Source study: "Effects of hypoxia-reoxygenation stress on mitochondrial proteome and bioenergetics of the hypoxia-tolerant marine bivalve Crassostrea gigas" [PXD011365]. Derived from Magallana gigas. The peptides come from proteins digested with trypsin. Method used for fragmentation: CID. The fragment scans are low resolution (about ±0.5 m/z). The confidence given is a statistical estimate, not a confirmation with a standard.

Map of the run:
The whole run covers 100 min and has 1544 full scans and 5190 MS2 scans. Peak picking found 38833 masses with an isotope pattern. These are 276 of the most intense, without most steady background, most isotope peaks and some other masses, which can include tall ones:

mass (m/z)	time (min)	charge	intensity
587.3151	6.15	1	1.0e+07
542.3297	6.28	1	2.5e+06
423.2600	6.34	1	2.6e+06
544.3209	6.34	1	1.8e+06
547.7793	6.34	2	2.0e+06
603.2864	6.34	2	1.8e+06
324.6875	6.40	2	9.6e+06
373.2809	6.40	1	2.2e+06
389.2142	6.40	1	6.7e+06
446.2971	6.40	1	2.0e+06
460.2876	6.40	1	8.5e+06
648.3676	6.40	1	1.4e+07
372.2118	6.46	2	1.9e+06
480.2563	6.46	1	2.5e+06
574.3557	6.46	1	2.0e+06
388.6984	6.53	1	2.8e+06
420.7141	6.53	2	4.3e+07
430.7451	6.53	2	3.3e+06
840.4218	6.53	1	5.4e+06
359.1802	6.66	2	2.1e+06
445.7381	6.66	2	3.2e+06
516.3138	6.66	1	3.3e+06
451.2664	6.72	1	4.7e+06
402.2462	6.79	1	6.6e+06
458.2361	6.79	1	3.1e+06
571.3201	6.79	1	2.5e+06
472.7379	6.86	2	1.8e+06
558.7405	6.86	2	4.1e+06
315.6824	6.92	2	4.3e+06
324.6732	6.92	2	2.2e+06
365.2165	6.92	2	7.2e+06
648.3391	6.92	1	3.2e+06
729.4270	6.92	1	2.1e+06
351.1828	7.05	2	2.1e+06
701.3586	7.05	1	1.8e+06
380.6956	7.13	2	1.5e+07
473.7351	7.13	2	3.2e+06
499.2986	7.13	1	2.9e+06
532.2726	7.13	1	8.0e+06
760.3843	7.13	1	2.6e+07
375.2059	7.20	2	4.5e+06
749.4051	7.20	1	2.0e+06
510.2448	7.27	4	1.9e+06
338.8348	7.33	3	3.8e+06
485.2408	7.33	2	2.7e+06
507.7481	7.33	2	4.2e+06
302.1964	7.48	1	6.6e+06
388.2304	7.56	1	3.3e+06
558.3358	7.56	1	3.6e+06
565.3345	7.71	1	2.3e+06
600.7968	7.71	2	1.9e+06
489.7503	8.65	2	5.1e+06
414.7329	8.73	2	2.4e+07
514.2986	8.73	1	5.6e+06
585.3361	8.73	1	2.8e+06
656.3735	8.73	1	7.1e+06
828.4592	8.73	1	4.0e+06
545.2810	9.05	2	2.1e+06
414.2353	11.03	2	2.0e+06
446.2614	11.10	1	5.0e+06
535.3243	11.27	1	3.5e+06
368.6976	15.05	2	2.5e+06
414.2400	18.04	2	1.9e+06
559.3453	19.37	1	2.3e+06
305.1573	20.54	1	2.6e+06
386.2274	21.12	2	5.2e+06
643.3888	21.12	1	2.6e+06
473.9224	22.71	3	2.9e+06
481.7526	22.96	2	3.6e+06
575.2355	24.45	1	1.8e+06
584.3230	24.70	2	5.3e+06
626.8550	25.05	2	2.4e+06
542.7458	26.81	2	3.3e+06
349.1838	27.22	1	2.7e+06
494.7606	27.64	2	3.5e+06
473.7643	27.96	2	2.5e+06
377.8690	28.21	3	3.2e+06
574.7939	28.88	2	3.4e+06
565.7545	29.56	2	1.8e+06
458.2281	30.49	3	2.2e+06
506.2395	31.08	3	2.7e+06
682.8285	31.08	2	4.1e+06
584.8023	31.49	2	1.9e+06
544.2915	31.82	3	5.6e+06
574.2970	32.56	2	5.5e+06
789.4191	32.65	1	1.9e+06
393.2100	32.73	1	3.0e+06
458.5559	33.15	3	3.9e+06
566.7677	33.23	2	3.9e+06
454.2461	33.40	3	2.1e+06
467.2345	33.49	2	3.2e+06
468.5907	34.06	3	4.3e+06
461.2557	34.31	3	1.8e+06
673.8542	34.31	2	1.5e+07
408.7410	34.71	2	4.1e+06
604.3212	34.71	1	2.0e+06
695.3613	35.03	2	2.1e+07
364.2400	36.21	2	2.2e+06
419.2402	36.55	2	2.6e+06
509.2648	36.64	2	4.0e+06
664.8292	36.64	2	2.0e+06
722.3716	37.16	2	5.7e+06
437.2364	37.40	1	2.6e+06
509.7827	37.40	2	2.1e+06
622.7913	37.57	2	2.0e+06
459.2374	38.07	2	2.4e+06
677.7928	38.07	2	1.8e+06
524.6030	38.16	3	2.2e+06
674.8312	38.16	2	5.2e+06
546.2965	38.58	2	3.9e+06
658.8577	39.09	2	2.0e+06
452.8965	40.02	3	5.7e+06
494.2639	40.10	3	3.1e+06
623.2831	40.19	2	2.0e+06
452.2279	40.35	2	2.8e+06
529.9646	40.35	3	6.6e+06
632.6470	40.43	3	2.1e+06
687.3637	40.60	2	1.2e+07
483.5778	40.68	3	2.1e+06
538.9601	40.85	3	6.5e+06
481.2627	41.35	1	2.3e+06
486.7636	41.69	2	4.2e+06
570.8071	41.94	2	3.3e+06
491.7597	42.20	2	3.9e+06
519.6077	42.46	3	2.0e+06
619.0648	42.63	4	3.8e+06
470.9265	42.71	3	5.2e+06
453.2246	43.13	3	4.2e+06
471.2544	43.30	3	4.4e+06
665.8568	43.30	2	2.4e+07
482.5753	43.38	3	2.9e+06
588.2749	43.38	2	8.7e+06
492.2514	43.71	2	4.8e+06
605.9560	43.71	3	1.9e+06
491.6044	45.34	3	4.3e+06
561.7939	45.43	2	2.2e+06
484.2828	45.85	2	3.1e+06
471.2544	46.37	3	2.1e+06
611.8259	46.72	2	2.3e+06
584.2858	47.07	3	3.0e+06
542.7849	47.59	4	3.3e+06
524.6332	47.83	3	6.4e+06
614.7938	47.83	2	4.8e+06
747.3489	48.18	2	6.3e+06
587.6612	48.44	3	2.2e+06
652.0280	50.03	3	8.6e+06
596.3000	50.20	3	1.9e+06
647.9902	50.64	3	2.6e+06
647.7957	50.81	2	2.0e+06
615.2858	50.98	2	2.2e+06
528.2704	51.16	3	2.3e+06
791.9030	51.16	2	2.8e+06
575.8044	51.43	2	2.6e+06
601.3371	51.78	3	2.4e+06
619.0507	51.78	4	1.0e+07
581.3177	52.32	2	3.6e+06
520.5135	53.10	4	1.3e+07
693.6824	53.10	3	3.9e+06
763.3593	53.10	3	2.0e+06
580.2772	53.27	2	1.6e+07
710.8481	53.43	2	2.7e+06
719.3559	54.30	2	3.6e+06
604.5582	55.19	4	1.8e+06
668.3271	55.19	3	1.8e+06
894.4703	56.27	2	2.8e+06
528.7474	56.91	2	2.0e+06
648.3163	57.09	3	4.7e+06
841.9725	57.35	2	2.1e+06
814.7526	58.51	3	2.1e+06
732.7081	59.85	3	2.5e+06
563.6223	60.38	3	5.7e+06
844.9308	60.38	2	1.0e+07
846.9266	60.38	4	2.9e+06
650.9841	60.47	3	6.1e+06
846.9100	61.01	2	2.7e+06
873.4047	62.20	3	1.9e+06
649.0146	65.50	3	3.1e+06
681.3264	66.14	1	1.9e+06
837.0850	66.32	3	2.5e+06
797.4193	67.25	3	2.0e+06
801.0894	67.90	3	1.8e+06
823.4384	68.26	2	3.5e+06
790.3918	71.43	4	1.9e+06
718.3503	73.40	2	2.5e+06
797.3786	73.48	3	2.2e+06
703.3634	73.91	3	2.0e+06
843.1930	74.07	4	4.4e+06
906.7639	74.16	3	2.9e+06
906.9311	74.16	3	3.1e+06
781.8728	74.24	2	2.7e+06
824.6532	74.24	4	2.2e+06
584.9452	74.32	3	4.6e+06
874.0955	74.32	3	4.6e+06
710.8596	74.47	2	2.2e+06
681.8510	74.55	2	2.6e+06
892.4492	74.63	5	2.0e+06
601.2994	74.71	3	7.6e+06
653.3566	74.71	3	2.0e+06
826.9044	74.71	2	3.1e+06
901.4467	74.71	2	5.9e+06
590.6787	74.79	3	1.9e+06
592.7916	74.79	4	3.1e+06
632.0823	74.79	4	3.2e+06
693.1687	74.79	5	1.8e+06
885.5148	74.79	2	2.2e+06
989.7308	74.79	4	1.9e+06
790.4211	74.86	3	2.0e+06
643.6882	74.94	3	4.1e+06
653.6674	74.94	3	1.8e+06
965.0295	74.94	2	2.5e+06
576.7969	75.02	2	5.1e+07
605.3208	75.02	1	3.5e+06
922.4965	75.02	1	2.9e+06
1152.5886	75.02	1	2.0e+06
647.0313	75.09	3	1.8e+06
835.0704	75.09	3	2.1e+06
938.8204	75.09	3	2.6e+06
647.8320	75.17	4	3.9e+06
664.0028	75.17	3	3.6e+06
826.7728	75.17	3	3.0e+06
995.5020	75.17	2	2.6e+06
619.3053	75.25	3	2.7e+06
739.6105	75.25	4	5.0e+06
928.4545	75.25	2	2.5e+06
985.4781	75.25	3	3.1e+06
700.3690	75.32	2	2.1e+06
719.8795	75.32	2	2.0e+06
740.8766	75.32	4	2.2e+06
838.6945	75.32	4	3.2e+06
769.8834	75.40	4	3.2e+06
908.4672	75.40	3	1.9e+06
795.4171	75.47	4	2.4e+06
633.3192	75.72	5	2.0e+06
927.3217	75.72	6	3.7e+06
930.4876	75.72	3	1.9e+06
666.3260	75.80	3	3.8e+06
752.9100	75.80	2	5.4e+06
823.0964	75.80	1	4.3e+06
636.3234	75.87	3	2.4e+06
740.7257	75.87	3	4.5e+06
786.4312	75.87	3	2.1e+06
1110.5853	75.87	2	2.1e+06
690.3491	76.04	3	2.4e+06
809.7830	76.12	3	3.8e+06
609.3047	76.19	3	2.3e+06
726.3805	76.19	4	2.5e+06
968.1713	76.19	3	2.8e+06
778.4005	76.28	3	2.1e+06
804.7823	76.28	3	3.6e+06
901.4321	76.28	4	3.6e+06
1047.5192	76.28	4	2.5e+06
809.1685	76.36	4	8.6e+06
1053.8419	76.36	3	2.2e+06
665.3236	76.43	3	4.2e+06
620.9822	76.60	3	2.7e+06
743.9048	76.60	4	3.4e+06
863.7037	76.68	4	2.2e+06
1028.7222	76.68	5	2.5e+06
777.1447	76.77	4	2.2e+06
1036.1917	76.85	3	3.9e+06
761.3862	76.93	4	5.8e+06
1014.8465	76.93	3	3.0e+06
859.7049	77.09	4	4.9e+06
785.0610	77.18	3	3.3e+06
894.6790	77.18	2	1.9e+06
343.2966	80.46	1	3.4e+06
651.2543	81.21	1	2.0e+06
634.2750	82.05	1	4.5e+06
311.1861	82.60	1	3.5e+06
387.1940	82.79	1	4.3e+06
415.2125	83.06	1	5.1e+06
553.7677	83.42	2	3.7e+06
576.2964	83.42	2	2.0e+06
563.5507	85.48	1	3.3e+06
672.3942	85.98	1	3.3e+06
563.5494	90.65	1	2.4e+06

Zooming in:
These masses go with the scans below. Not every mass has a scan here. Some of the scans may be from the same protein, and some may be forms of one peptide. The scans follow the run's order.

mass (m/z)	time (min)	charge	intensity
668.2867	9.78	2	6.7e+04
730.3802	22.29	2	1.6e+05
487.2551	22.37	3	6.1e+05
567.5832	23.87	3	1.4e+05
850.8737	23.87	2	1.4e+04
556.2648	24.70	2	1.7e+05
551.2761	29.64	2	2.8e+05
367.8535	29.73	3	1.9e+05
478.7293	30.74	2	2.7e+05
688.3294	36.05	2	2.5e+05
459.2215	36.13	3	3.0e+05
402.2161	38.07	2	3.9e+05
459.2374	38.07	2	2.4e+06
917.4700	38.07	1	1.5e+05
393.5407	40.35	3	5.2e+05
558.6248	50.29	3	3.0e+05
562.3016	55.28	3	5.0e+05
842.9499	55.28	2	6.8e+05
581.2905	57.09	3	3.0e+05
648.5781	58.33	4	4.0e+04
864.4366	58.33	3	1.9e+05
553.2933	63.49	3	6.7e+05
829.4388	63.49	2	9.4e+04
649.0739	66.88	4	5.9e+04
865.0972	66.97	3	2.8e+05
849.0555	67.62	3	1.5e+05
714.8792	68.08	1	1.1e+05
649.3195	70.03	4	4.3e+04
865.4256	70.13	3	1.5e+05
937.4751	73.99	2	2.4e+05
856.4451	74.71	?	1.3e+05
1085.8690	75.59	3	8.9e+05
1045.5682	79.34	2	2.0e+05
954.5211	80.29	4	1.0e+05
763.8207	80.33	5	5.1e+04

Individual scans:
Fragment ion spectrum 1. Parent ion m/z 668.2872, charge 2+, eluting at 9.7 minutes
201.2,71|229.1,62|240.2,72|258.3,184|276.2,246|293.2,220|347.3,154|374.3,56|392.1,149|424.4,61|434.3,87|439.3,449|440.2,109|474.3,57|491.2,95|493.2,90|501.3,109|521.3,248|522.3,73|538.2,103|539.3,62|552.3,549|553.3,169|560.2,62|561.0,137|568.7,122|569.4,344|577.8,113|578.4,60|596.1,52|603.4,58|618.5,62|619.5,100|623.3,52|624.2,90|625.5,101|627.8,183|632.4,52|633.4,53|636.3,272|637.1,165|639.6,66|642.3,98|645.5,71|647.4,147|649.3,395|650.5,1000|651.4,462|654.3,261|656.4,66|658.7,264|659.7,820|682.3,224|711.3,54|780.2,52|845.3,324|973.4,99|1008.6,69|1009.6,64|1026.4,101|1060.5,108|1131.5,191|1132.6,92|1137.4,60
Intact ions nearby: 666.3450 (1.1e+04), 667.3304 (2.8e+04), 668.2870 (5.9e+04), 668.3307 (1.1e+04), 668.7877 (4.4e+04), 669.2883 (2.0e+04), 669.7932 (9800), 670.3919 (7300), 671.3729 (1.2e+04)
Interpreted peaks:
* 424.4 = y3
* 538.2 = y4
* 682.3 = y6
* 845.3 = y7
* 973.4 = y8
* 1060.5 = y9
* 1131.5 = y10
* 276.2 = b3
* 491.2 = b5
* 654.3 = b6
* 711.3 = b7
* 1026.4 = b10
* 577.8 = b11^2
* 293.2 = y2-NH3
* 521.3 = y4-NH3
* 474.3 = b5-NH3
* 636.3 = b6-H2O
* 780.2 = b8-H2O
* 1137.4 = b11-NH3
* 659.7 = precursor-H2O^2
* 522.3 = y4-NH3 13C
* 1132.6 = y10 13C
Proposed sequence: GM(ox)ASQYGSNNKY (0.99)

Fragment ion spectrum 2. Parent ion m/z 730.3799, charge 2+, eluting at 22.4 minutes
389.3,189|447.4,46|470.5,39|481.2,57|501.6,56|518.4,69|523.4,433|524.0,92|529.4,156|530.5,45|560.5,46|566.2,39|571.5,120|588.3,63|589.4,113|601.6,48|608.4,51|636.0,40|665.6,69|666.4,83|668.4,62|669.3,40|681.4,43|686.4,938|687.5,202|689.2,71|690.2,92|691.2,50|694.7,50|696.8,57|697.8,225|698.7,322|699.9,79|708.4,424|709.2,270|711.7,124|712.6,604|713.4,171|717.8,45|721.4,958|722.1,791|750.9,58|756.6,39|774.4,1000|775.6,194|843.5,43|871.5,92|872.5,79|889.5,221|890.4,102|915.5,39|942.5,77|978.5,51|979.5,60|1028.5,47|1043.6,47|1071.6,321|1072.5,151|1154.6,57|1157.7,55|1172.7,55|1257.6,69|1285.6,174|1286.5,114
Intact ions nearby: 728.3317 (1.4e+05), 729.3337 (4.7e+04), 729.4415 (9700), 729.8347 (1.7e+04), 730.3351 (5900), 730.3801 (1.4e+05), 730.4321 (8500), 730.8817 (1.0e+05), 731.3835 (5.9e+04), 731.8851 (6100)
Interpreted peaks:
* 389.3 = y3
* 518.4 = y4
* 589.4 = y5
* 774.4 = y7
* 889.5 = y8
* 523.4 = y9^2
* 571.5 = b5
* 686.4 = b6
* 871.5 = b8
* 942.5 = b9
* 1071.6 = b10
* 1172.7 = b11
* 1285.6 = b12
* 1028.5 = y9-NH3
* 668.4 = b6-H2O
* 1154.6 = b11-H2O
* 843.5 = a8
* 1043.6 = a10
* 721.4 = precursor-H2O^2
* 687.5 = b6 13C
* 775.6 = y7 13C
* 890.4 = y8 13C
* 1072.5 = b10 13C
* 1286.5 = b12 13C
Proposed sequence: ATIERDGQAETLR (0.99)

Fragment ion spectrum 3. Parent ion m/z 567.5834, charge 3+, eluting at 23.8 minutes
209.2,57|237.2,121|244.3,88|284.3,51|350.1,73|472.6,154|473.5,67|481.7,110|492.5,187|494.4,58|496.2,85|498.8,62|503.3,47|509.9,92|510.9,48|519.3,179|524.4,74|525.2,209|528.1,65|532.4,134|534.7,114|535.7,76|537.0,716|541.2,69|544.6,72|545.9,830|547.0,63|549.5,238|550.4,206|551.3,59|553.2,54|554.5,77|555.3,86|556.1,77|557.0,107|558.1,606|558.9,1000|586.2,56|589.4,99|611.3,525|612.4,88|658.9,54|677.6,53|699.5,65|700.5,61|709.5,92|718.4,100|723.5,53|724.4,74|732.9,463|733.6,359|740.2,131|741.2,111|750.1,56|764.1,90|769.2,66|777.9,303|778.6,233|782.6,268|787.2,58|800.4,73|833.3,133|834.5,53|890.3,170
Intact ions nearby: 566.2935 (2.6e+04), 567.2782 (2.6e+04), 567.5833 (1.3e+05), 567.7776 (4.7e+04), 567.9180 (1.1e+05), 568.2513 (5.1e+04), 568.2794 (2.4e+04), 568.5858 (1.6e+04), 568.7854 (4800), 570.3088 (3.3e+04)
Interpreted peaks:
* 284.3 = y2
* 589.4 = y5
* 718.4 = y6
* 833.3 = y7
* 481.7 = y8^2
* 545.9 = y9^2
* 732.9 = y12^2
* 782.6 = y13^2
* 237.2 = b2
* 496.2 = b4
* 611.3 = b5
* 740.2 = b6
* 492.5 = b8^2
* 557.0 = b9^2
* 709.5 = b12^2
* 777.9 = b13^2
* 519.3 = b13^3
* 537.0 = y9-H2O^2
* 350.1 = b3-H2O
* 209.2 = a2
* 612.4 = b5 13C
* 834.5 = y7 13C
Proposed sequence: HVMQDEKDESFAHQ (0.99)

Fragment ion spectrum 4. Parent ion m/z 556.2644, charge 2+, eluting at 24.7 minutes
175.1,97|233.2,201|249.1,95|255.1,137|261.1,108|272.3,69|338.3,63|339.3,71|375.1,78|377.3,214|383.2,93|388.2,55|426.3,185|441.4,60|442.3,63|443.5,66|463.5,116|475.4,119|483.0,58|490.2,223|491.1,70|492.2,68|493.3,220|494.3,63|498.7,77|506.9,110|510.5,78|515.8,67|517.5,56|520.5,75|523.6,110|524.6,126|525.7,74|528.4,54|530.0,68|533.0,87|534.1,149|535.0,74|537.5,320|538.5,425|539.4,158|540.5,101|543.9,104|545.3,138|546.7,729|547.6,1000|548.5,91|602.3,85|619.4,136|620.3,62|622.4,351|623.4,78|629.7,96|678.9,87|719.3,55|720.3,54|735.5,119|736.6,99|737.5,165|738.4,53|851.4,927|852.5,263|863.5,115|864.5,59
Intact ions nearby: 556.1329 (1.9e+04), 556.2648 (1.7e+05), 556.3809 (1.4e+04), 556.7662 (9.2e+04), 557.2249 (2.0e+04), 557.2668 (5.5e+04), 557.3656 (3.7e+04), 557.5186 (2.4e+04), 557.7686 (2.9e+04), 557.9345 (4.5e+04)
Interpreted peaks:
* 175.1 = y1
* 388.2 = y3
* 475.4 = y4
* 622.4 = y5
* 737.5 = y6
* 851.4 = y7
* 426.3 = y7^2
* 483.0 = y8^2
* 261.1 = b2
* 375.1 = b3
* 490.2 = b4
* 719.3 = y6-H2O
* 619.4 = b5-H2O
* 233.2 = a2
* 547.6 = precursor-H2O^2
* 491.1 = b4 13C
* 623.4 = y5 13C
* 738.4 = y6 13C
* 852.5 = y7 13C
Proposed sequence: FINDM(ox)SNVR (0.99)

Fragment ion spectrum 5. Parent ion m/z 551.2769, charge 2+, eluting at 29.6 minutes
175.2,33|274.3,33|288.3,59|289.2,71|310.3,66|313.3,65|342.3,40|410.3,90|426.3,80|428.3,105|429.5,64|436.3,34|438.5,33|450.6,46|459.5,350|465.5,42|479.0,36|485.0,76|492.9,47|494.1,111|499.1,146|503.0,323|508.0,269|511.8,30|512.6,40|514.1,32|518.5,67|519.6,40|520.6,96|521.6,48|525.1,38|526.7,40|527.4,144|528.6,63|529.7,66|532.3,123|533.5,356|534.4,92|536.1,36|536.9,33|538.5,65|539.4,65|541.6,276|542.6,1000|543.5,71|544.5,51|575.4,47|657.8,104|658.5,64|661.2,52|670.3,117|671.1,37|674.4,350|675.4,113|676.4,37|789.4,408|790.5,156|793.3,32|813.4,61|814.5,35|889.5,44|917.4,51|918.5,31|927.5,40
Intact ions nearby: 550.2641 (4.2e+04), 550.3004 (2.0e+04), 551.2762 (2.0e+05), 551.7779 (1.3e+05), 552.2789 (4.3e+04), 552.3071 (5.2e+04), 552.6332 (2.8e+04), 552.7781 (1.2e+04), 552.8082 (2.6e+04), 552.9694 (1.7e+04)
Interpreted peaks:
* 175.2 = y1
* 289.2 = y2
* 426.3 = y3
* 527.4 = y4
* 674.4 = y5
* 789.4 = y6
* 459.5 = y7^2
* 503.0 = y8^2
* 313.3 = b3
* 428.3 = b4
* 575.4 = b5
* 676.4 = b6
* 813.4 = b7
* 927.5 = b8
* 410.3 = b4-H2O
* 658.5 = b6-H2O
* 542.6 = precursor-H2O^2
* 528.6 = y4 13C
* 675.4 = y5 13C
* 790.5 = y6 13C
* 814.5 = b7 13C
Proposed sequence: PSKDFTHNR (0.99)

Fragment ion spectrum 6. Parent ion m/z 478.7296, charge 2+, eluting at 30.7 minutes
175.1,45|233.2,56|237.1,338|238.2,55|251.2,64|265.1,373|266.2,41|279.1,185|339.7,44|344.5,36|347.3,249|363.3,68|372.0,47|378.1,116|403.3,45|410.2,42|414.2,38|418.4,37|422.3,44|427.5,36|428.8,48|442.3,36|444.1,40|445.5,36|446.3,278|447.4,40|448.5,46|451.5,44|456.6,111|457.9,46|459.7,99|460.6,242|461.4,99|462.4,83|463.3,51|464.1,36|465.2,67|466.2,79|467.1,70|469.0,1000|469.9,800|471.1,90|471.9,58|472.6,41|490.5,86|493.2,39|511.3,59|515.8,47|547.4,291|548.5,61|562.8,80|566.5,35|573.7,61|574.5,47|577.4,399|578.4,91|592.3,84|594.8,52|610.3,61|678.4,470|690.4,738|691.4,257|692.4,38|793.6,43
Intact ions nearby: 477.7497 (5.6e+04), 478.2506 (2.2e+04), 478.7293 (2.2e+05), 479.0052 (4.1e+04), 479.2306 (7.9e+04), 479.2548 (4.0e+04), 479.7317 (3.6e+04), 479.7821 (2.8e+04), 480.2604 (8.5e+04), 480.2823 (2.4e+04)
Interpreted peaks:
* 175.1 = y1
* 347.3 = y3
* 446.3 = y4
* 547.4 = y5
* 678.4 = y6
* 279.1 = b2
* 410.2 = b3
* 511.3 = b4
* 610.3 = b5
* 493.2 = b4-H2O
* 592.3 = b5-H2O
* 251.2 = a2
* 447.4 = y4 13C
* 548.5 = y5 13C
Proposed sequence: YDMTVTAR (0.99)

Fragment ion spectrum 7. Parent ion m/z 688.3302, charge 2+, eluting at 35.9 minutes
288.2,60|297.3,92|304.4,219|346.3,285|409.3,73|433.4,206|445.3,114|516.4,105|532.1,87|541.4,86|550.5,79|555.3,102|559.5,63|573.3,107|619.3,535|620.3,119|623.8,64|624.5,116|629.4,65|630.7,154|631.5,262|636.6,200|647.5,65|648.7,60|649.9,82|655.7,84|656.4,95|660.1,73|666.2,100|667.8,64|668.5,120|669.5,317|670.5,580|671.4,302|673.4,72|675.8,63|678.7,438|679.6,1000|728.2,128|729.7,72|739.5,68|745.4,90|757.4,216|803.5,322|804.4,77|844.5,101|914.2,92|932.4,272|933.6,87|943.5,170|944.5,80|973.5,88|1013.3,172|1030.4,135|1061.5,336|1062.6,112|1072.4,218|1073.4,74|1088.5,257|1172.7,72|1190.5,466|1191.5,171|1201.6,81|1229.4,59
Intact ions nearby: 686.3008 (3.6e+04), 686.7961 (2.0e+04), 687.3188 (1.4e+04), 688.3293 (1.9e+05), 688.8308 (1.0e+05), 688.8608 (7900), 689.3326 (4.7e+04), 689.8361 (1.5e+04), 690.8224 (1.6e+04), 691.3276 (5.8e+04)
Interpreted peaks:
* 346.3 = y3
* 445.3 = y4
* 516.4 = y5
* 631.5 = y6
* 844.5 = y8
* 973.5 = y9
* 1088.5 = y10
* 288.2 = b2
* 532.1 = b4
* 745.4 = b6
* 1030.4 = b9
* 1229.4 = b11
* 1172.7 = y11-NH3
* 629.4 = b5-NH3
* 728.2 = b6-NH3
* 914.2 = b8-NH3
* 679.6 = precursor-H2O^2
Proposed sequence: WTDENVDAVAQK (0.99)

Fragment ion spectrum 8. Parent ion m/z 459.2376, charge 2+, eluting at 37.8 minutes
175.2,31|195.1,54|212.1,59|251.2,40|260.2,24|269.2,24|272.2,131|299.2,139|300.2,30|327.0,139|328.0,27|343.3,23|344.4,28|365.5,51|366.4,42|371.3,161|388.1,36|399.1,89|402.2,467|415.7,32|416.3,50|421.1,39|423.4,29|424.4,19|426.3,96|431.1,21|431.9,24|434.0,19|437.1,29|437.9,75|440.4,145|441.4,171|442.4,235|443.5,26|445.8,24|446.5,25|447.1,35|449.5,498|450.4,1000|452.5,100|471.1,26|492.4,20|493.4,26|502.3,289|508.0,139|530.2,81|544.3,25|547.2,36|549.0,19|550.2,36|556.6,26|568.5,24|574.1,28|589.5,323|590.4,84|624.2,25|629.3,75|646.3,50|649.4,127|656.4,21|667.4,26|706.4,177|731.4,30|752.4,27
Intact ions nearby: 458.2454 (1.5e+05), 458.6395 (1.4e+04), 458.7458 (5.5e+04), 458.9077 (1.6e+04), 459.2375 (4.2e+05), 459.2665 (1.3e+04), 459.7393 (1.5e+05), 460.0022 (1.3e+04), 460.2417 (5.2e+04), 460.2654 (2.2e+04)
Interpreted peaks:
* 175.2 = y1
* 272.2 = y2
* 371.3 = y3
* 502.3 = y4
* 649.4 = y5
* 706.4 = y6
* 402.2 = y7^2
* 212.1 = b2
* 269.2 = b3
* 416.3 = b4
* 547.2 = b5
* 646.3 = b6
* 195.1 = b2-NH3
* 251.2 = b3-H2O
* 530.2 = b5-NH3
* 629.3 = b6-NH3
* 450.4 = precursor-H2O^2
Proposed sequence: NPGFMVPR (0.99)

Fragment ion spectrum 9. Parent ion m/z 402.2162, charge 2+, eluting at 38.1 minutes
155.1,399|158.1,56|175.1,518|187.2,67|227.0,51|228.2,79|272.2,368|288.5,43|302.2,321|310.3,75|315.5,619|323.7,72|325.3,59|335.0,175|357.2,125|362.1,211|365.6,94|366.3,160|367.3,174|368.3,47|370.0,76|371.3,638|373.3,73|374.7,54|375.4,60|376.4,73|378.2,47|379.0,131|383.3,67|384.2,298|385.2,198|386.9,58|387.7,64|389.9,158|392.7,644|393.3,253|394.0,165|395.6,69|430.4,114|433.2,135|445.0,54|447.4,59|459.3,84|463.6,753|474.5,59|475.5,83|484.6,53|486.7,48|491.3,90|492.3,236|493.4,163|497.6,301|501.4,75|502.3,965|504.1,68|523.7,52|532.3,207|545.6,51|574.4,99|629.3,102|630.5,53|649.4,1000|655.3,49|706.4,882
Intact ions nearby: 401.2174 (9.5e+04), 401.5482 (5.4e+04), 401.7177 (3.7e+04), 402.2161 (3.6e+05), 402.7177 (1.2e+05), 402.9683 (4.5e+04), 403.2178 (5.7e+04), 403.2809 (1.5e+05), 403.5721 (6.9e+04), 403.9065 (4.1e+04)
Relative to scan 8, this peptide measures about 114.04 Da lighter. Shared peaks include that scan's y1, y2, y3, y4, y5 and y6. Shifted by that mass: that scan's b3 to 155.1 (b2 here), b4 to 302.2 (b3 here), b5 to 433.2 (b4 here), b6 to 532.3 (b5 here).
Interpreted peaks:
* 175.1 = y1
* 272.2 = y2
* 371.3 = y3
* 502.3 = y4
* 649.4 = y5
* 325.3 = y5^2
* 706.4 = y6
* 155.1 = b2
* 302.2 = b3
* 433.2 = b4
* 532.3 = b5
* 629.3 = b6
* 158.1 = y1-NH3
* 392.7 = precursor-H2O^2
Proposed sequence: PGFMVPR (0.99)

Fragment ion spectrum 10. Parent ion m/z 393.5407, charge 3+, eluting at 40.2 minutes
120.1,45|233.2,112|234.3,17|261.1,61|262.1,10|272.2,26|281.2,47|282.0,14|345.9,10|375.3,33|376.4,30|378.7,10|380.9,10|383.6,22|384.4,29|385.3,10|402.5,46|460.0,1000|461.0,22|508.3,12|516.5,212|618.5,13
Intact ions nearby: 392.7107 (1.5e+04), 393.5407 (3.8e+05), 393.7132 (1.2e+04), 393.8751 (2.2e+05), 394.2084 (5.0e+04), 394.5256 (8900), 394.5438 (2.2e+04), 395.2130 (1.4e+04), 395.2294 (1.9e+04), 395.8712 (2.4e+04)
Interpreted peaks:
* 375.3 = y3
* 402.5 = y7^2
* 460.0 = y8^2
* 516.5 = y9^2
* 261.1 = b2
* 233.2 = a2
Proposed sequence: FLDISNNDLK (0.99)

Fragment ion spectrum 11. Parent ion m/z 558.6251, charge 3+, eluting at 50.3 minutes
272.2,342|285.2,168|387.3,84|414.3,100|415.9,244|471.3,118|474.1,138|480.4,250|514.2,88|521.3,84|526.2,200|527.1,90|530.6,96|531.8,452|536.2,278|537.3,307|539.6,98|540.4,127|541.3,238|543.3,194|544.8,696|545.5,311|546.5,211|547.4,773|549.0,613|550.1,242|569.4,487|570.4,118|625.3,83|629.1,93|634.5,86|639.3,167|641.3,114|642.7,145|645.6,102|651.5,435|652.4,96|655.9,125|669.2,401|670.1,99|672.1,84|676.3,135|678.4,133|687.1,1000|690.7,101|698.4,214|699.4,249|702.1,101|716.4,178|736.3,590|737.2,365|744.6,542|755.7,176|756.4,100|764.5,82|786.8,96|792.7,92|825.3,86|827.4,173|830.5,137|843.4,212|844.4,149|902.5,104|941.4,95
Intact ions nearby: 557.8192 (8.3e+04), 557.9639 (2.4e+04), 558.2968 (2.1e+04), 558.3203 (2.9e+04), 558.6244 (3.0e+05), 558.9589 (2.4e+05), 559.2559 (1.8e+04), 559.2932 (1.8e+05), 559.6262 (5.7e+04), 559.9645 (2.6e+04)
Interpreted peaks:
* 569.4 = y5
* 716.4 = y6
* 830.5 = y7
* 415.9 = y7^2
* 537.3 = y9^2
* 687.1 = y12^2
* 744.6 = y13^2
* 651.5 = b11^2
* 764.5 = b13^2
* 698.4 = y6-H2O or b6-NH3
* 570.4 = y5 13C
Proposed sequence: WDGKDIENM(ox)PVLIK (0.99)

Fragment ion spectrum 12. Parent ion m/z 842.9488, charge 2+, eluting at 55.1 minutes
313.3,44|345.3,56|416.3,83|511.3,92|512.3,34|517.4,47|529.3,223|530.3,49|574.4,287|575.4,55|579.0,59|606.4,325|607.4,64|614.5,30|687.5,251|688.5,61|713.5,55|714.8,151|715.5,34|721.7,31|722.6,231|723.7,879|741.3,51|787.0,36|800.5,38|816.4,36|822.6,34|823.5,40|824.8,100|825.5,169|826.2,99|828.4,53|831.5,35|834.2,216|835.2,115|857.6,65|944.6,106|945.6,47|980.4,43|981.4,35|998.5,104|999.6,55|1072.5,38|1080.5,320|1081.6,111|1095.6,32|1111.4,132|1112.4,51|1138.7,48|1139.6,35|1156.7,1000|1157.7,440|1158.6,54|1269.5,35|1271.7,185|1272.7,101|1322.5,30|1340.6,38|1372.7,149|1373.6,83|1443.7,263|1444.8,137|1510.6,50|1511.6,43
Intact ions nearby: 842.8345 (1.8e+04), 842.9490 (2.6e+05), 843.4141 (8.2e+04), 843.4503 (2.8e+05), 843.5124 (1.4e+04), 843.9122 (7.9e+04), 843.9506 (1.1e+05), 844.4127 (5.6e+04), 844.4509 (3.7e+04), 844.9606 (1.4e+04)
Interpreted peaks:
* 345.3 = y3
* 416.3 = y4
* 517.4 = y5
* 574.4 = y6
* 687.5 = y7
* 800.5 = y8
* 857.6 = y9
* 944.6 = y10
* 1156.7 = y12
* 579.0 = y12^2
* 1271.7 = y13
* 1372.7 = y14
* 1443.7 = y15
* 722.6 = y15^2
* 313.3 = b3
* 529.3 = b5
* 741.3 = b7
* 828.4 = b8
* 998.5 = b10
* 1340.6 = b14
* 1138.7 = y12-H2O
* 511.3 = b5-H2O
* 834.2 = precursor-H2O^2
* 575.4 = y6 13C
* 688.5 = y7 13C
* 945.6 = y10 13C
* 999.6 = b10 13C
* 1157.7 = y12 13C
* 1272.7 = y13 13C
* 1373.6 = y14 13C
* 1444.8 = y15 13C
Proposed sequence: IQATDPDSGILGTAGIR (0.99)

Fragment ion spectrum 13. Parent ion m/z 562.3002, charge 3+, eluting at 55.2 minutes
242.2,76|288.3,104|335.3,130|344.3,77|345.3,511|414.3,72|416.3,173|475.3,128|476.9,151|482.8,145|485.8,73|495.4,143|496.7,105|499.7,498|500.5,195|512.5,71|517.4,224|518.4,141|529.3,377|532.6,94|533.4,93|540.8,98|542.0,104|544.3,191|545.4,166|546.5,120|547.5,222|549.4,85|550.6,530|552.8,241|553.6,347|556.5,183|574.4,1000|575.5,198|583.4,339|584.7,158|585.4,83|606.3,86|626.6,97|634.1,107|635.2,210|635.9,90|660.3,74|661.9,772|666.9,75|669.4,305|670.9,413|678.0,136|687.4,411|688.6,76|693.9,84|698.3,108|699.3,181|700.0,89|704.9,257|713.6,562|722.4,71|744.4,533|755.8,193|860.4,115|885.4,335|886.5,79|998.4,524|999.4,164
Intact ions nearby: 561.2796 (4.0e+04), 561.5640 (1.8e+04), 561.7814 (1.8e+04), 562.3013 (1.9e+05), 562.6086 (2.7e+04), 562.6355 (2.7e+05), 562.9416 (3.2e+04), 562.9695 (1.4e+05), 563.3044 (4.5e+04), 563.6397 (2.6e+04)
Same neutral mass as scan 12, at another charge and at about the same time. The peaks in common include scan 12's b5, b10, y3, y4, y5, y6, y7 and y15^2.
Interpreted peaks:
* 288.3 = y2
* 345.3 = y3
* 416.3 = y4
* 517.4 = y5
* 574.4 = y6
* 687.4 = y7
* 344.3 = y7^2
* 722.4 = y15^2
* 242.2 = b2
* 414.3 = b4
* 529.3 = b5
* 885.4 = b9
* 998.4 = b10
* 499.7 = b10^2
* 635.2 = b13^2
* 670.9 = b14^2
* 699.3 = b15^2
* 547.5 = b11-H2O^2
* 661.9 = b14-H2O^2
* 575.5 = y6 13C
* 688.6 = y7 13C
* 886.5 = b9 13C
* 999.4 = b10 13C
Proposed sequence: IQATDPDSGILGTAGIR (0.99)

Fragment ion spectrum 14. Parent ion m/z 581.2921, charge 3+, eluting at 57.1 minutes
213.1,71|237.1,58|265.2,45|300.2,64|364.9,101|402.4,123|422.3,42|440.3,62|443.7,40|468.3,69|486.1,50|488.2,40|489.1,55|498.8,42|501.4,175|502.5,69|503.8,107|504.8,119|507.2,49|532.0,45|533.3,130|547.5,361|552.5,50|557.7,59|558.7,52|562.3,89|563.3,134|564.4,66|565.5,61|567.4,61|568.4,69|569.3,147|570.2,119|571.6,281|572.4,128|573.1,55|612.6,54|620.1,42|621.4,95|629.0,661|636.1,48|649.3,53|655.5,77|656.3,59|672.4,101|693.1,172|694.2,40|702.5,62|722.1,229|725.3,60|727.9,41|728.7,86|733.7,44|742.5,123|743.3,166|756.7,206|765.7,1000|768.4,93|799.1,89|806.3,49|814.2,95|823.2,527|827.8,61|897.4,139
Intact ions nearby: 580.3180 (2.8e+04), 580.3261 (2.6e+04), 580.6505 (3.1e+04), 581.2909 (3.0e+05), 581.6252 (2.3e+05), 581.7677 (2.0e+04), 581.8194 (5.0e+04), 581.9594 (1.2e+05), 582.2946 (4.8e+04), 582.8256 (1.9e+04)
Interpreted peaks:
* 402.4 = y3
* 501.4 = y4
* 728.7 = y6
* 364.9 = y6^2
* 422.3 = y7^2
* 503.8 = y8^2
* 547.5 = y9^2
* 629.0 = y10^2
* 722.1 = y11^2
* 765.7 = y12^2
* 823.2 = y13^2
* 213.1 = b2
* 300.2 = b3
* 486.1 = b4
* 649.3 = b5
* 621.4 = b10^2
* 468.3 = b4-H2O
* 502.5 = y4 13C
Proposed sequence: PDSWYSYDNLVVKR (0.99)

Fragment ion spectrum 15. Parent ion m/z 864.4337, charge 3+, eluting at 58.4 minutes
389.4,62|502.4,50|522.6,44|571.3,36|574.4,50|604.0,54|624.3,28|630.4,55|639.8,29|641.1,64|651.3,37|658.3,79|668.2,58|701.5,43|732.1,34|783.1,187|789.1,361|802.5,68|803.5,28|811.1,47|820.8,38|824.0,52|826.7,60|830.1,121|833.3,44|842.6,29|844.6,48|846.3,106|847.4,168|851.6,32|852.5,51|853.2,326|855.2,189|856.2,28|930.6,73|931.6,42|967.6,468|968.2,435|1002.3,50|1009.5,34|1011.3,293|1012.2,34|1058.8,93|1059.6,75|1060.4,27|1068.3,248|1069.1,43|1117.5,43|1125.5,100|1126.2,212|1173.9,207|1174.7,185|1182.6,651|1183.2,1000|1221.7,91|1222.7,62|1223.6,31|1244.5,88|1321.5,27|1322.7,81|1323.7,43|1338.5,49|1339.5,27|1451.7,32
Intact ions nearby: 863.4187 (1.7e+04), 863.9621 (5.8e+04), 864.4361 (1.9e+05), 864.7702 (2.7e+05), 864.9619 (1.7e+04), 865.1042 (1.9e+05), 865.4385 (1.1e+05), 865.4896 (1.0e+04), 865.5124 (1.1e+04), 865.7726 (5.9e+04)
Interpreted peaks:
* 574.4 = y5
* 604.0 = y10^2
* 732.1 = y13^2
* 967.6 = y17^2
* 1011.3 = y18^2
* 1068.3 = y19^2
* 1125.5 = y20^2
* 1182.6 = y21^2
* 571.3 = b5
* 658.3 = b6
* 1009.5 = b18^2
* 783.1 = y21-H2O^3 or y21-NH3^3
* 789.1 = y14^2 or y21^3
* 1173.9 = y21-H2O^2 or y21-NH3^2
Proposed sequence: NINDNSPIFNQGAYTVRIPENSK (0.99)

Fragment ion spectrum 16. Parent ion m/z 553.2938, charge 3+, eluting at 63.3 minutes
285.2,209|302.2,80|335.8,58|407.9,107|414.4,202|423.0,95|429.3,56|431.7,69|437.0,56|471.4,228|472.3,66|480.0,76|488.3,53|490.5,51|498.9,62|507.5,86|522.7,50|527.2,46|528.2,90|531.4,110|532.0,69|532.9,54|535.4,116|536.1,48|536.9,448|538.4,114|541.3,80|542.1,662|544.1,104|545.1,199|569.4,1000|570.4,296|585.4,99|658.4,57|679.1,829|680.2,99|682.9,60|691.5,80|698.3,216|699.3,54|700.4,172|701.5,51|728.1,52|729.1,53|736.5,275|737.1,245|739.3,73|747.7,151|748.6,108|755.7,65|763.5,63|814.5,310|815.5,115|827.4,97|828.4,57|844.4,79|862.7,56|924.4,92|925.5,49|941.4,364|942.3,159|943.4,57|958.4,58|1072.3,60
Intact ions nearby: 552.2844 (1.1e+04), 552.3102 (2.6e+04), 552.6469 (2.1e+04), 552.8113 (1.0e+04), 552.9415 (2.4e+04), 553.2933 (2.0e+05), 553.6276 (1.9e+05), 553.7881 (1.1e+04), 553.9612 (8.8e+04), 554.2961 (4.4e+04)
Against scan 11, this peptide measures about 15.99 Da lighter. Recurring here: scan 11's y5. Moved by the same mass, divided by the ion's charge: that scan's y6 to 700.4, y7 to 814.5, y7^2 to 407.9, y12^2 to 679.1, y13^2 to 736.5.
Interpreted peaks:
* 569.4 = y5
* 700.4 = y6
* 814.5 = y7
* 407.9 = y7^2
* 679.1 = y12^2
* 736.5 = y13^2
* 302.2 = b2
* 844.4 = b7
* 423.0 = b7^2
* 958.4 = b8
* 480.0 = b8^2
* 545.1 = b9^2
* 698.3 = b6-NH3
* 285.2 = y5^2 or b2-NH3
* 570.4 = y5 13C
* 699.3 = b6-NH3 13C
* 701.5 = y6 13C
* 815.5 = y7 13C
Proposed sequence: WDGKDIENMPVLIK (0.99)

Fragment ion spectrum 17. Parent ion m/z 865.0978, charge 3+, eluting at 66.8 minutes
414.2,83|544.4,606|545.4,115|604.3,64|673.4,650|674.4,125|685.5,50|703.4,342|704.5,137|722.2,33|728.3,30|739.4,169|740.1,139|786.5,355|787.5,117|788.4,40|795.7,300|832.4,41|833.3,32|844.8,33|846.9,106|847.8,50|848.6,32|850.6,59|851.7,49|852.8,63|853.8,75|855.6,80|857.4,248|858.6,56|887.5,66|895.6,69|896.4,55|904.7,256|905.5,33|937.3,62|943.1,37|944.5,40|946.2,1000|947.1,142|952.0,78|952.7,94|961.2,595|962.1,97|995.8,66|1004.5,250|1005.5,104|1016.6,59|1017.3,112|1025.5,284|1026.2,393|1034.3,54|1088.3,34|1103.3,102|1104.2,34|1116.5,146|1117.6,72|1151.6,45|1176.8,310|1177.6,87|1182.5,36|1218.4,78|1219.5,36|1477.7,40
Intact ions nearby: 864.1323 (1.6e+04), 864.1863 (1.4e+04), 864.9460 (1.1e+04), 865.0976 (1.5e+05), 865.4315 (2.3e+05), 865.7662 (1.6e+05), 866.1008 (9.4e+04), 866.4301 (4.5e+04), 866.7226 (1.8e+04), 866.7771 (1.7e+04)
Interpreted peaks:
* 544.4 = y5
* 673.4 = y6
* 786.5 = y7
* 1004.5 = y9
* 1151.6 = y10
* 1477.7 = y13
* 739.4 = y13^2
* 946.2 = y18^2
* 1103.3 = y21^2
* 1176.8 = y22^2
* 604.3 = b5
* 703.4 = b6
* 944.5 = b9
* 1116.5 = b11
* 795.7 = b15^2
* 904.7 = b17^2
* 961.2 = b18^2
* 1025.5 = b19^2
* 685.5 = b6-H2O
* 895.6 = b17-H2O^2
* 952.0 = b18-H2O^2
* 1016.6 = b19-H2O^2
* 857.4 = y8 or b8
* 545.4 = y5 13C
* 674.4 = y6 13C
* 704.5 = b6 13C
* 787.5 = y7 13C
* 1005.5 = y9 13C
* 1117.6 = b11 13C
Proposed sequence: LQFSKVPGSGDPDNFFAIEPTNGR (0.99)

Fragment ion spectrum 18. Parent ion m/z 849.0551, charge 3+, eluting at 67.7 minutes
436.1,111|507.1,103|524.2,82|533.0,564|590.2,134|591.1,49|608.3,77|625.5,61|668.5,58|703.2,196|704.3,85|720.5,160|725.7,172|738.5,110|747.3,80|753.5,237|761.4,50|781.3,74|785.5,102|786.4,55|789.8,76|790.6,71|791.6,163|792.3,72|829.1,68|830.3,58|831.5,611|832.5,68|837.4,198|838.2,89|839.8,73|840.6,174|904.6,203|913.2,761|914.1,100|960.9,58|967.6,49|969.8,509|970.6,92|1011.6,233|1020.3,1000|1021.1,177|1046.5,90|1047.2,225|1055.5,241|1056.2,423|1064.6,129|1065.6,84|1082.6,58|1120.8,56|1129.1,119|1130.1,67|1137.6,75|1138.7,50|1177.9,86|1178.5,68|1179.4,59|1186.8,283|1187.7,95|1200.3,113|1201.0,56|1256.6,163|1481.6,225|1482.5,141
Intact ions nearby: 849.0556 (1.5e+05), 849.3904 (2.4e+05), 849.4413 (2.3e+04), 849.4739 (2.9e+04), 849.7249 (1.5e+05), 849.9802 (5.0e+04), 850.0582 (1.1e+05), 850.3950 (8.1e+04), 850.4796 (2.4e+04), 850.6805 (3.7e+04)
Interpreted peaks:
* 625.5 = y5
* 738.5 = y6
* 1064.6 = y9
* 533.0 = y9^2
* 668.5 = y11^2
* 725.7 = y12^2
* 913.2 = y15^2
* 969.8 = y16^2
* 1020.3 = y17^2
* 1055.5 = y18^2
* 1129.1 = y19^2
* 1186.8 = y20^2
* 791.6 = y20^3
* 436.1 = b3
* 507.1 = b4
* 1481.6 = b12
* 904.6 = b15^2
* 1200.3 = b20^2
* 720.5 = y6-H2O
* 590.2 = b5-H2O or y10^2
* 1046.5 = y9-H2O or y18-H2O^2
* 1065.6 = y9 13C
* 1482.5 = b12 13C
Proposed sequence: (ac)-MDFATLDMENRDPNDINNHLK (0.99)

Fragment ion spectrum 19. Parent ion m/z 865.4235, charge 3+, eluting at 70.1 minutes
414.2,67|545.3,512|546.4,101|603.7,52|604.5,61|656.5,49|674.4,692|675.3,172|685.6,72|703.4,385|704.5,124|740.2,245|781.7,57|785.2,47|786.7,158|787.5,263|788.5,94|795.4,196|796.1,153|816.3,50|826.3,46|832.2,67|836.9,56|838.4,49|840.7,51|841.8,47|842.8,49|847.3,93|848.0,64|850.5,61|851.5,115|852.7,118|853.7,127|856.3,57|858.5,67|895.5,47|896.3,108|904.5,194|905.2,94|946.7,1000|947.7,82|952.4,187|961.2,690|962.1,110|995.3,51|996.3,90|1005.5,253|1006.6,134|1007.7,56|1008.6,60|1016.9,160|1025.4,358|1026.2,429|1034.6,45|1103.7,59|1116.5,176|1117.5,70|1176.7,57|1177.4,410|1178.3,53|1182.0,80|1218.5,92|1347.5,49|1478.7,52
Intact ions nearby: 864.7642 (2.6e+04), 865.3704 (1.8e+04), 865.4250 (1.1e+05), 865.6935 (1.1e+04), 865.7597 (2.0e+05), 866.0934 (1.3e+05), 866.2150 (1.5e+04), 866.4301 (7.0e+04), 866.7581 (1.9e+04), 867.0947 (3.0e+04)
Relative to scan 17, this peptide measures about 0.98 Da heavier. Shared peaks include that scan's b5, b6, b11, b15^2, b17^2, b18^2, b19^2 and y21^2.
Interpreted peaks:
* 545.3 = y5
* 674.4 = y6
* 787.5 = y7
* 858.5 = y8
* 1005.5 = y9
* 1478.7 = y13
* 740.2 = y13^2
* 946.7 = y18^2
* 996.3 = y19^2
* 1103.7 = y21^2
* 1177.4 = y22^2
* 604.5 = b5
* 703.4 = b6
* 1116.5 = b11
* 795.4 = b15^2
* 904.5 = b17^2
* 961.2 = b18^2
* 1025.4 = b19^2
* 1182.0 = b22^2
* 895.5 = b17-H2O^2
* 546.4 = y5 13C
* 675.3 = y6 13C
* 704.5 = b6 13C
* 788.5 = y7 13C
* 1006.6 = y9 13C
* 1117.5 = b11 13C
Proposed sequence: LQFSKVPGSGDPDNFFAIEPTN(deam)GR (0.95)

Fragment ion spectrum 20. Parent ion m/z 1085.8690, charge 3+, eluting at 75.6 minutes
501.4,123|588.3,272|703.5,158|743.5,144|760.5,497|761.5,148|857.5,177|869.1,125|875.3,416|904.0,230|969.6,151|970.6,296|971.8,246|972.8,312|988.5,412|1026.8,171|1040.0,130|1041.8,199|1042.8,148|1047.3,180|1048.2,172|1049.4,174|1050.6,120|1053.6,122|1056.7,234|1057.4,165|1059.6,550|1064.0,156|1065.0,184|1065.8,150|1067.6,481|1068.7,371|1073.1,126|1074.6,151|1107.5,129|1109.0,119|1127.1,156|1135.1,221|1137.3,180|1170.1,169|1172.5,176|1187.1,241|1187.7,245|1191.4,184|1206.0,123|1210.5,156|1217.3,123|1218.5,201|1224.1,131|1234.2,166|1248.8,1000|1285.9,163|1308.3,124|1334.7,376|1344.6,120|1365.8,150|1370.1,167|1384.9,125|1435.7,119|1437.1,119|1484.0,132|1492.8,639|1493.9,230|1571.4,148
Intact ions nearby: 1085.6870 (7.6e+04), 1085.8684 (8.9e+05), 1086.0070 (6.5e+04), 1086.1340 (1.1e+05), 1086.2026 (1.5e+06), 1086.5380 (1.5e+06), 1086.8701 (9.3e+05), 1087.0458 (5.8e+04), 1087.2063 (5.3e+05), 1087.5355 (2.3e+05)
Interpreted peaks:
* 501.4 = y4
* 588.3 = y5
* 703.5 = y6
* 760.5 = y7
* 875.3 = y8
* 988.5 = y9
* 1059.6 = y10
* 1187.7 = y11
* 1172.5 = y22^2
* 1285.9 = y24^2
* 969.6 = b9
* 904.0 = b17^2
* 1191.4 = b22^2
* 1248.8 = b23^2
* 1334.7 = b25^2
* 1435.7 = b27^2
* 1492.8 = b28^2
* 857.5 = y8-H2O
* 1484.0 = b28-H2O^2
* 761.5 = y7 13C
Proposed sequence: TNDINKPEGIPANTILDYVQAIDGDSDNPR (0.90)

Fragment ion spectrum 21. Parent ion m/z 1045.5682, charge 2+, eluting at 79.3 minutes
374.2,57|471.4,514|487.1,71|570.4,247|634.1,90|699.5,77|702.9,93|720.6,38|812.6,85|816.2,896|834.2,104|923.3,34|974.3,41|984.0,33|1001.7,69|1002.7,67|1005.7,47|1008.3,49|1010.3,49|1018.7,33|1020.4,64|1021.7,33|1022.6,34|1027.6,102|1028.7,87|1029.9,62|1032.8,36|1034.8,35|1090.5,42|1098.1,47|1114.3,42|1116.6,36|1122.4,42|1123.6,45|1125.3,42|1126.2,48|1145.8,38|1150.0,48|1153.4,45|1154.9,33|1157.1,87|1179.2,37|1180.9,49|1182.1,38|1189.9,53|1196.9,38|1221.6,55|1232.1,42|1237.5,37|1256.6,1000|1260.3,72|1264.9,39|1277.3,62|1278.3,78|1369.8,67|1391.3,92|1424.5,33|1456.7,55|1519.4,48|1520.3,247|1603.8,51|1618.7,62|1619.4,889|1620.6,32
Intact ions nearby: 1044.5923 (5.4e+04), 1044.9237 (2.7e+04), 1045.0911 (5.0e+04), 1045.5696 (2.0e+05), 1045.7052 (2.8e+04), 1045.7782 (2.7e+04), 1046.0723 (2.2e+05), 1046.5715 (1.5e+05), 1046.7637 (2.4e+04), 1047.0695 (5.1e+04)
Interpreted peaks:
* 471.4 = y4
* 570.4 = y5
* 812.6 = y7
* 1256.6 = y11
* 1369.8 = y12
* 1456.7 = y13
* 1603.8 = y14
* 487.1 = b4
* 634.1 = b5
* 834.2 = b7
* 1619.4 = b14
* 816.2 = b7-H2O
* 1620.6 = b14 13C
Proposed sequence: (ac)-MEAIFSIPFTVLEVPNLK (0.99)

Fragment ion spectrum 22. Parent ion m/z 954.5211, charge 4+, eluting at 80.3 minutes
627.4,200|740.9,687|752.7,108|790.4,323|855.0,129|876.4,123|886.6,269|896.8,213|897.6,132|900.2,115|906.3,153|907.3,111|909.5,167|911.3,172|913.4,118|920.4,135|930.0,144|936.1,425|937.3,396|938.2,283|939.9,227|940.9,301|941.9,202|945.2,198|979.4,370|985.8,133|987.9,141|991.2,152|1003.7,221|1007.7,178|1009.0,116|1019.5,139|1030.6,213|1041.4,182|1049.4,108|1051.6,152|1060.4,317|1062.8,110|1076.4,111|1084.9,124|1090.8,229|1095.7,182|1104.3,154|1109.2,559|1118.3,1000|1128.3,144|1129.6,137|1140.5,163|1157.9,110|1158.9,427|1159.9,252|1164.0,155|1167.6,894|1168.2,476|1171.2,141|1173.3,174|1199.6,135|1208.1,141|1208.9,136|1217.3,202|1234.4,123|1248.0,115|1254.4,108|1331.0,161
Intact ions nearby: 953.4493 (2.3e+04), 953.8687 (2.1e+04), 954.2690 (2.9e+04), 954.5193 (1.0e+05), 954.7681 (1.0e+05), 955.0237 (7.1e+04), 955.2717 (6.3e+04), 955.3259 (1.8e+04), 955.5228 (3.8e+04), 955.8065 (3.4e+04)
Interpreted peaks:
* 1003.7 = y18^2
* 1118.3 = y20^2
* 1167.6 = y21^2
* 1217.3 = y22^2
* 1041.4 = b10
* 1140.5 = b11
* 909.5 = b9-NH3
* 790.4 = b15^2 or y14^2
* 1060.4 = y19^2 or b20-H2O^2
Proposed sequence: NPSDLTALNDVLQVVDNTLNVLADSVLLDQPPVRR selected as M+1 (0.85)

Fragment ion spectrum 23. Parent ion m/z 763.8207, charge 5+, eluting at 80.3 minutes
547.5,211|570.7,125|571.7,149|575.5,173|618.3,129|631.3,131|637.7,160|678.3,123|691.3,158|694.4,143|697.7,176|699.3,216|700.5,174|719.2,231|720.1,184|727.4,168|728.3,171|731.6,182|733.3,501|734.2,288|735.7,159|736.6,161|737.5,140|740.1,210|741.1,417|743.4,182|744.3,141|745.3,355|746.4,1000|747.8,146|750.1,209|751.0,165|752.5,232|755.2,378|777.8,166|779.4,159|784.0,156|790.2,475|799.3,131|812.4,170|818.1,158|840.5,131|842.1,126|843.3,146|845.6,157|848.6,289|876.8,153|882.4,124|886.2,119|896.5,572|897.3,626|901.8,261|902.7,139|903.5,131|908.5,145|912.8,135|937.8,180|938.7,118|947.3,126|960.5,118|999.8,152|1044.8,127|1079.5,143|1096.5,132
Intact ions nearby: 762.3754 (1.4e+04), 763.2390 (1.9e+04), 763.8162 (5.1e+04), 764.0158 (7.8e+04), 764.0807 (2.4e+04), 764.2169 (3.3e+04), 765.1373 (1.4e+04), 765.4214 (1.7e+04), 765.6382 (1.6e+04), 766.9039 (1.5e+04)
Interpreted peaks:
* 752.5 = y6
* 733.3 = y13^2
* 790.2 = y14^2
* 699.3 = b7
* 812.4 = b8
* 908.5 = b9-H2O
Proposed sequence: NPSDLTALNDVLQVVDNTLNVLADSVLLDQPPVRR selected as M+1 (0.45)

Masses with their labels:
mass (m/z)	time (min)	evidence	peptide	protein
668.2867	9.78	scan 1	GM(ox)ASQYGSNNKY	Secretory carrier-associated membrane protein (K1QR61)
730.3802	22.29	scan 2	ATIERDGQAETLR	Aconitate hydratase, mitochondrial (A0A8W8JSN8)
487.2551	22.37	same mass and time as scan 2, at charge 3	ATIERDGQAETLR	Aconitate hydratase, mitochondrial (A0A8W8JSN8)
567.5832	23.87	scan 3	HVMQDEKDESFAHQ	J domain-containing protein (A0A8W8JW24)
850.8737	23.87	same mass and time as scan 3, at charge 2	HVMQDEKDESFAHQ	J domain-containing protein (A0A8W8JW24)
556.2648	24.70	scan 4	FINDM(ox)SNVR	Cadherin domain-containing protein (A0A8W8LX26)
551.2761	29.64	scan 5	PSKDFTHNR	Uncharacterized protein (A0A8W8IAP3)
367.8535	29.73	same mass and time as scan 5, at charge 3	PSKDFTHNR	Uncharacterized protein (A0A8W8IAP3)
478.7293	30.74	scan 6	YDMTVTAR	Cadherin domain-containing protein (A0A8W8LX26)
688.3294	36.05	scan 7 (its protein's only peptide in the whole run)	WTDENVDAVAQK	Dynein heavy chain, cytoplasmic (K1QHK9) (rests on one peptide)
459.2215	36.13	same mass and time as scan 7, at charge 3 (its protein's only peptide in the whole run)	WTDENVDAVAQK	Dynein heavy chain, cytoplasmic (K1QHK9) (rests on one peptide)
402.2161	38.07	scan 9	PGFMVPR	Uncharacterized protein (A0A8W8IAP3)
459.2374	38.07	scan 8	NPGFMVPR	Uncharacterized protein (A0A8W8IAP3)
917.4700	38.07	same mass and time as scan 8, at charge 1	NPGFMVPR	Uncharacterized protein (A0A8W8IAP3)
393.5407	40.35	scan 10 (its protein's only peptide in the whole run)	FLDISNNDLK	Uncharacterized protein (A0A8W8M3U3) (rests on one peptide)
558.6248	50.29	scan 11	WDGKDIENM(ox)PVLIK	Aconitate hydratase, mitochondrial (A0A8W8JSN8)
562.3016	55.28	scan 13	IQATDPDSGILGTAGIR	Cadherin domain-containing protein (A0A8W8LX26)
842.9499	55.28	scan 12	IQATDPDSGILGTAGIR	Cadherin domain-containing protein (A0A8W8LX26)
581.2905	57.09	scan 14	PDSWYSYDNLVVKR	Uncharacterized protein (A0A8W8IAP3)
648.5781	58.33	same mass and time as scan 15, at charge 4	NINDNSPIFNQGAYTVRIPENSK	Cadherin domain-containing protein (A0A8W8LX26)
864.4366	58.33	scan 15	NINDNSPIFNQGAYTVRIPENSK	Cadherin domain-containing protein (A0A8W8LX26)
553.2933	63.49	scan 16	WDGKDIENMPVLIK	Aconitate hydratase, mitochondrial (A0A8W8JSN8)
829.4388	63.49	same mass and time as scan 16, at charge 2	WDGKDIENMPVLIK	Aconitate hydratase, mitochondrial (A0A8W8JSN8)
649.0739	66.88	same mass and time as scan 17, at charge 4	LQFSKVPGSGDPDNFFAIEPTNGR	Cadherin domain-containing protein (A0A8W8LX26)
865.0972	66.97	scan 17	LQFSKVPGSGDPDNFFAIEPTNGR	Cadherin domain-containing protein (A0A8W8LX26)
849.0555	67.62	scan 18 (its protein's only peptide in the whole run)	(ac)-MDFATLDMENRDPNDINNHLK	Caveolin (K1RAQ0) (rests on one peptide)
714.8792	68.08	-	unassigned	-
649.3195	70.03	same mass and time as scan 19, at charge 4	LQFSKVPGSGDPDNFFAIEPTN(deam)GR	Cadherin domain-containing protein (A0A8W8LX26)
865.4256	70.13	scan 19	LQFSKVPGSGDPDNFFAIEPTN(deam)GR	Cadherin domain-containing protein (A0A8W8LX26)
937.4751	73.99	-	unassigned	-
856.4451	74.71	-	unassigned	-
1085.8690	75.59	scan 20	TNDINKPEGIPANTILDYVQAIDGDSDNPR	Cadherin domain-containing protein (A0A8W8LX26)
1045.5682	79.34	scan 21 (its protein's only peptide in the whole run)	(ac)-MEAIFSIPFTVLEVPNLK	Oligosaccharyltransferase complex subunit (K1QR92) (rests on one peptide)
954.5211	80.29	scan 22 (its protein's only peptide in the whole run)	NPSDLTALNDVLQVVDNTLNVLADSVLLDQPPVRR selected as M+1	Dynein heavy chain, cytoplasmic (K1QHK9) (rests on one peptide)
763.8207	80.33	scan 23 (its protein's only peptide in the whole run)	NPSDLTALNDVLQVVDNTLNVLADSVLLDQPPVRR selected as M+1 (only a guess)	Dynein heavy chain, cytoplasmic (K1QHK9), if the peptide is right (rests on one peptide)

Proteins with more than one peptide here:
- Scans 2, 11 and 16: 2 peptides of Aconitate hydratase, mitochondrial (A0A8W8JSN8, Magallana gigas). These scans cover residues 426-438 and 575-588 of its 783 residues.
- Scans 4, 6, 12, 13, 15, 17, 19 and 20: 6 peptides of Cadherin domain-containing protein (A0A8W8LX26, Magallana gigas). These scans cover residues 44-52, 262-291, 513-529, 571-578, 1028-1050 and 1179-1202 of its 1865 residues.
- Scans 5, 8, 9 and 14: 4 peptides of Uncharacterized protein (A0A8W8IAP3, Magallana gigas). These scans cover residues 26-33, 36-49 and 56-64 of its 100 residues.
- Scans 7 and 22: 2 peptides of Dynein heavy chain, cytoplasmic (CGI_10004652, K1QHK9, Magallana gigas). These scans cover residues 1770-1804 and 3034-3045 of its 4927 residues. Scan 23 may belong here too.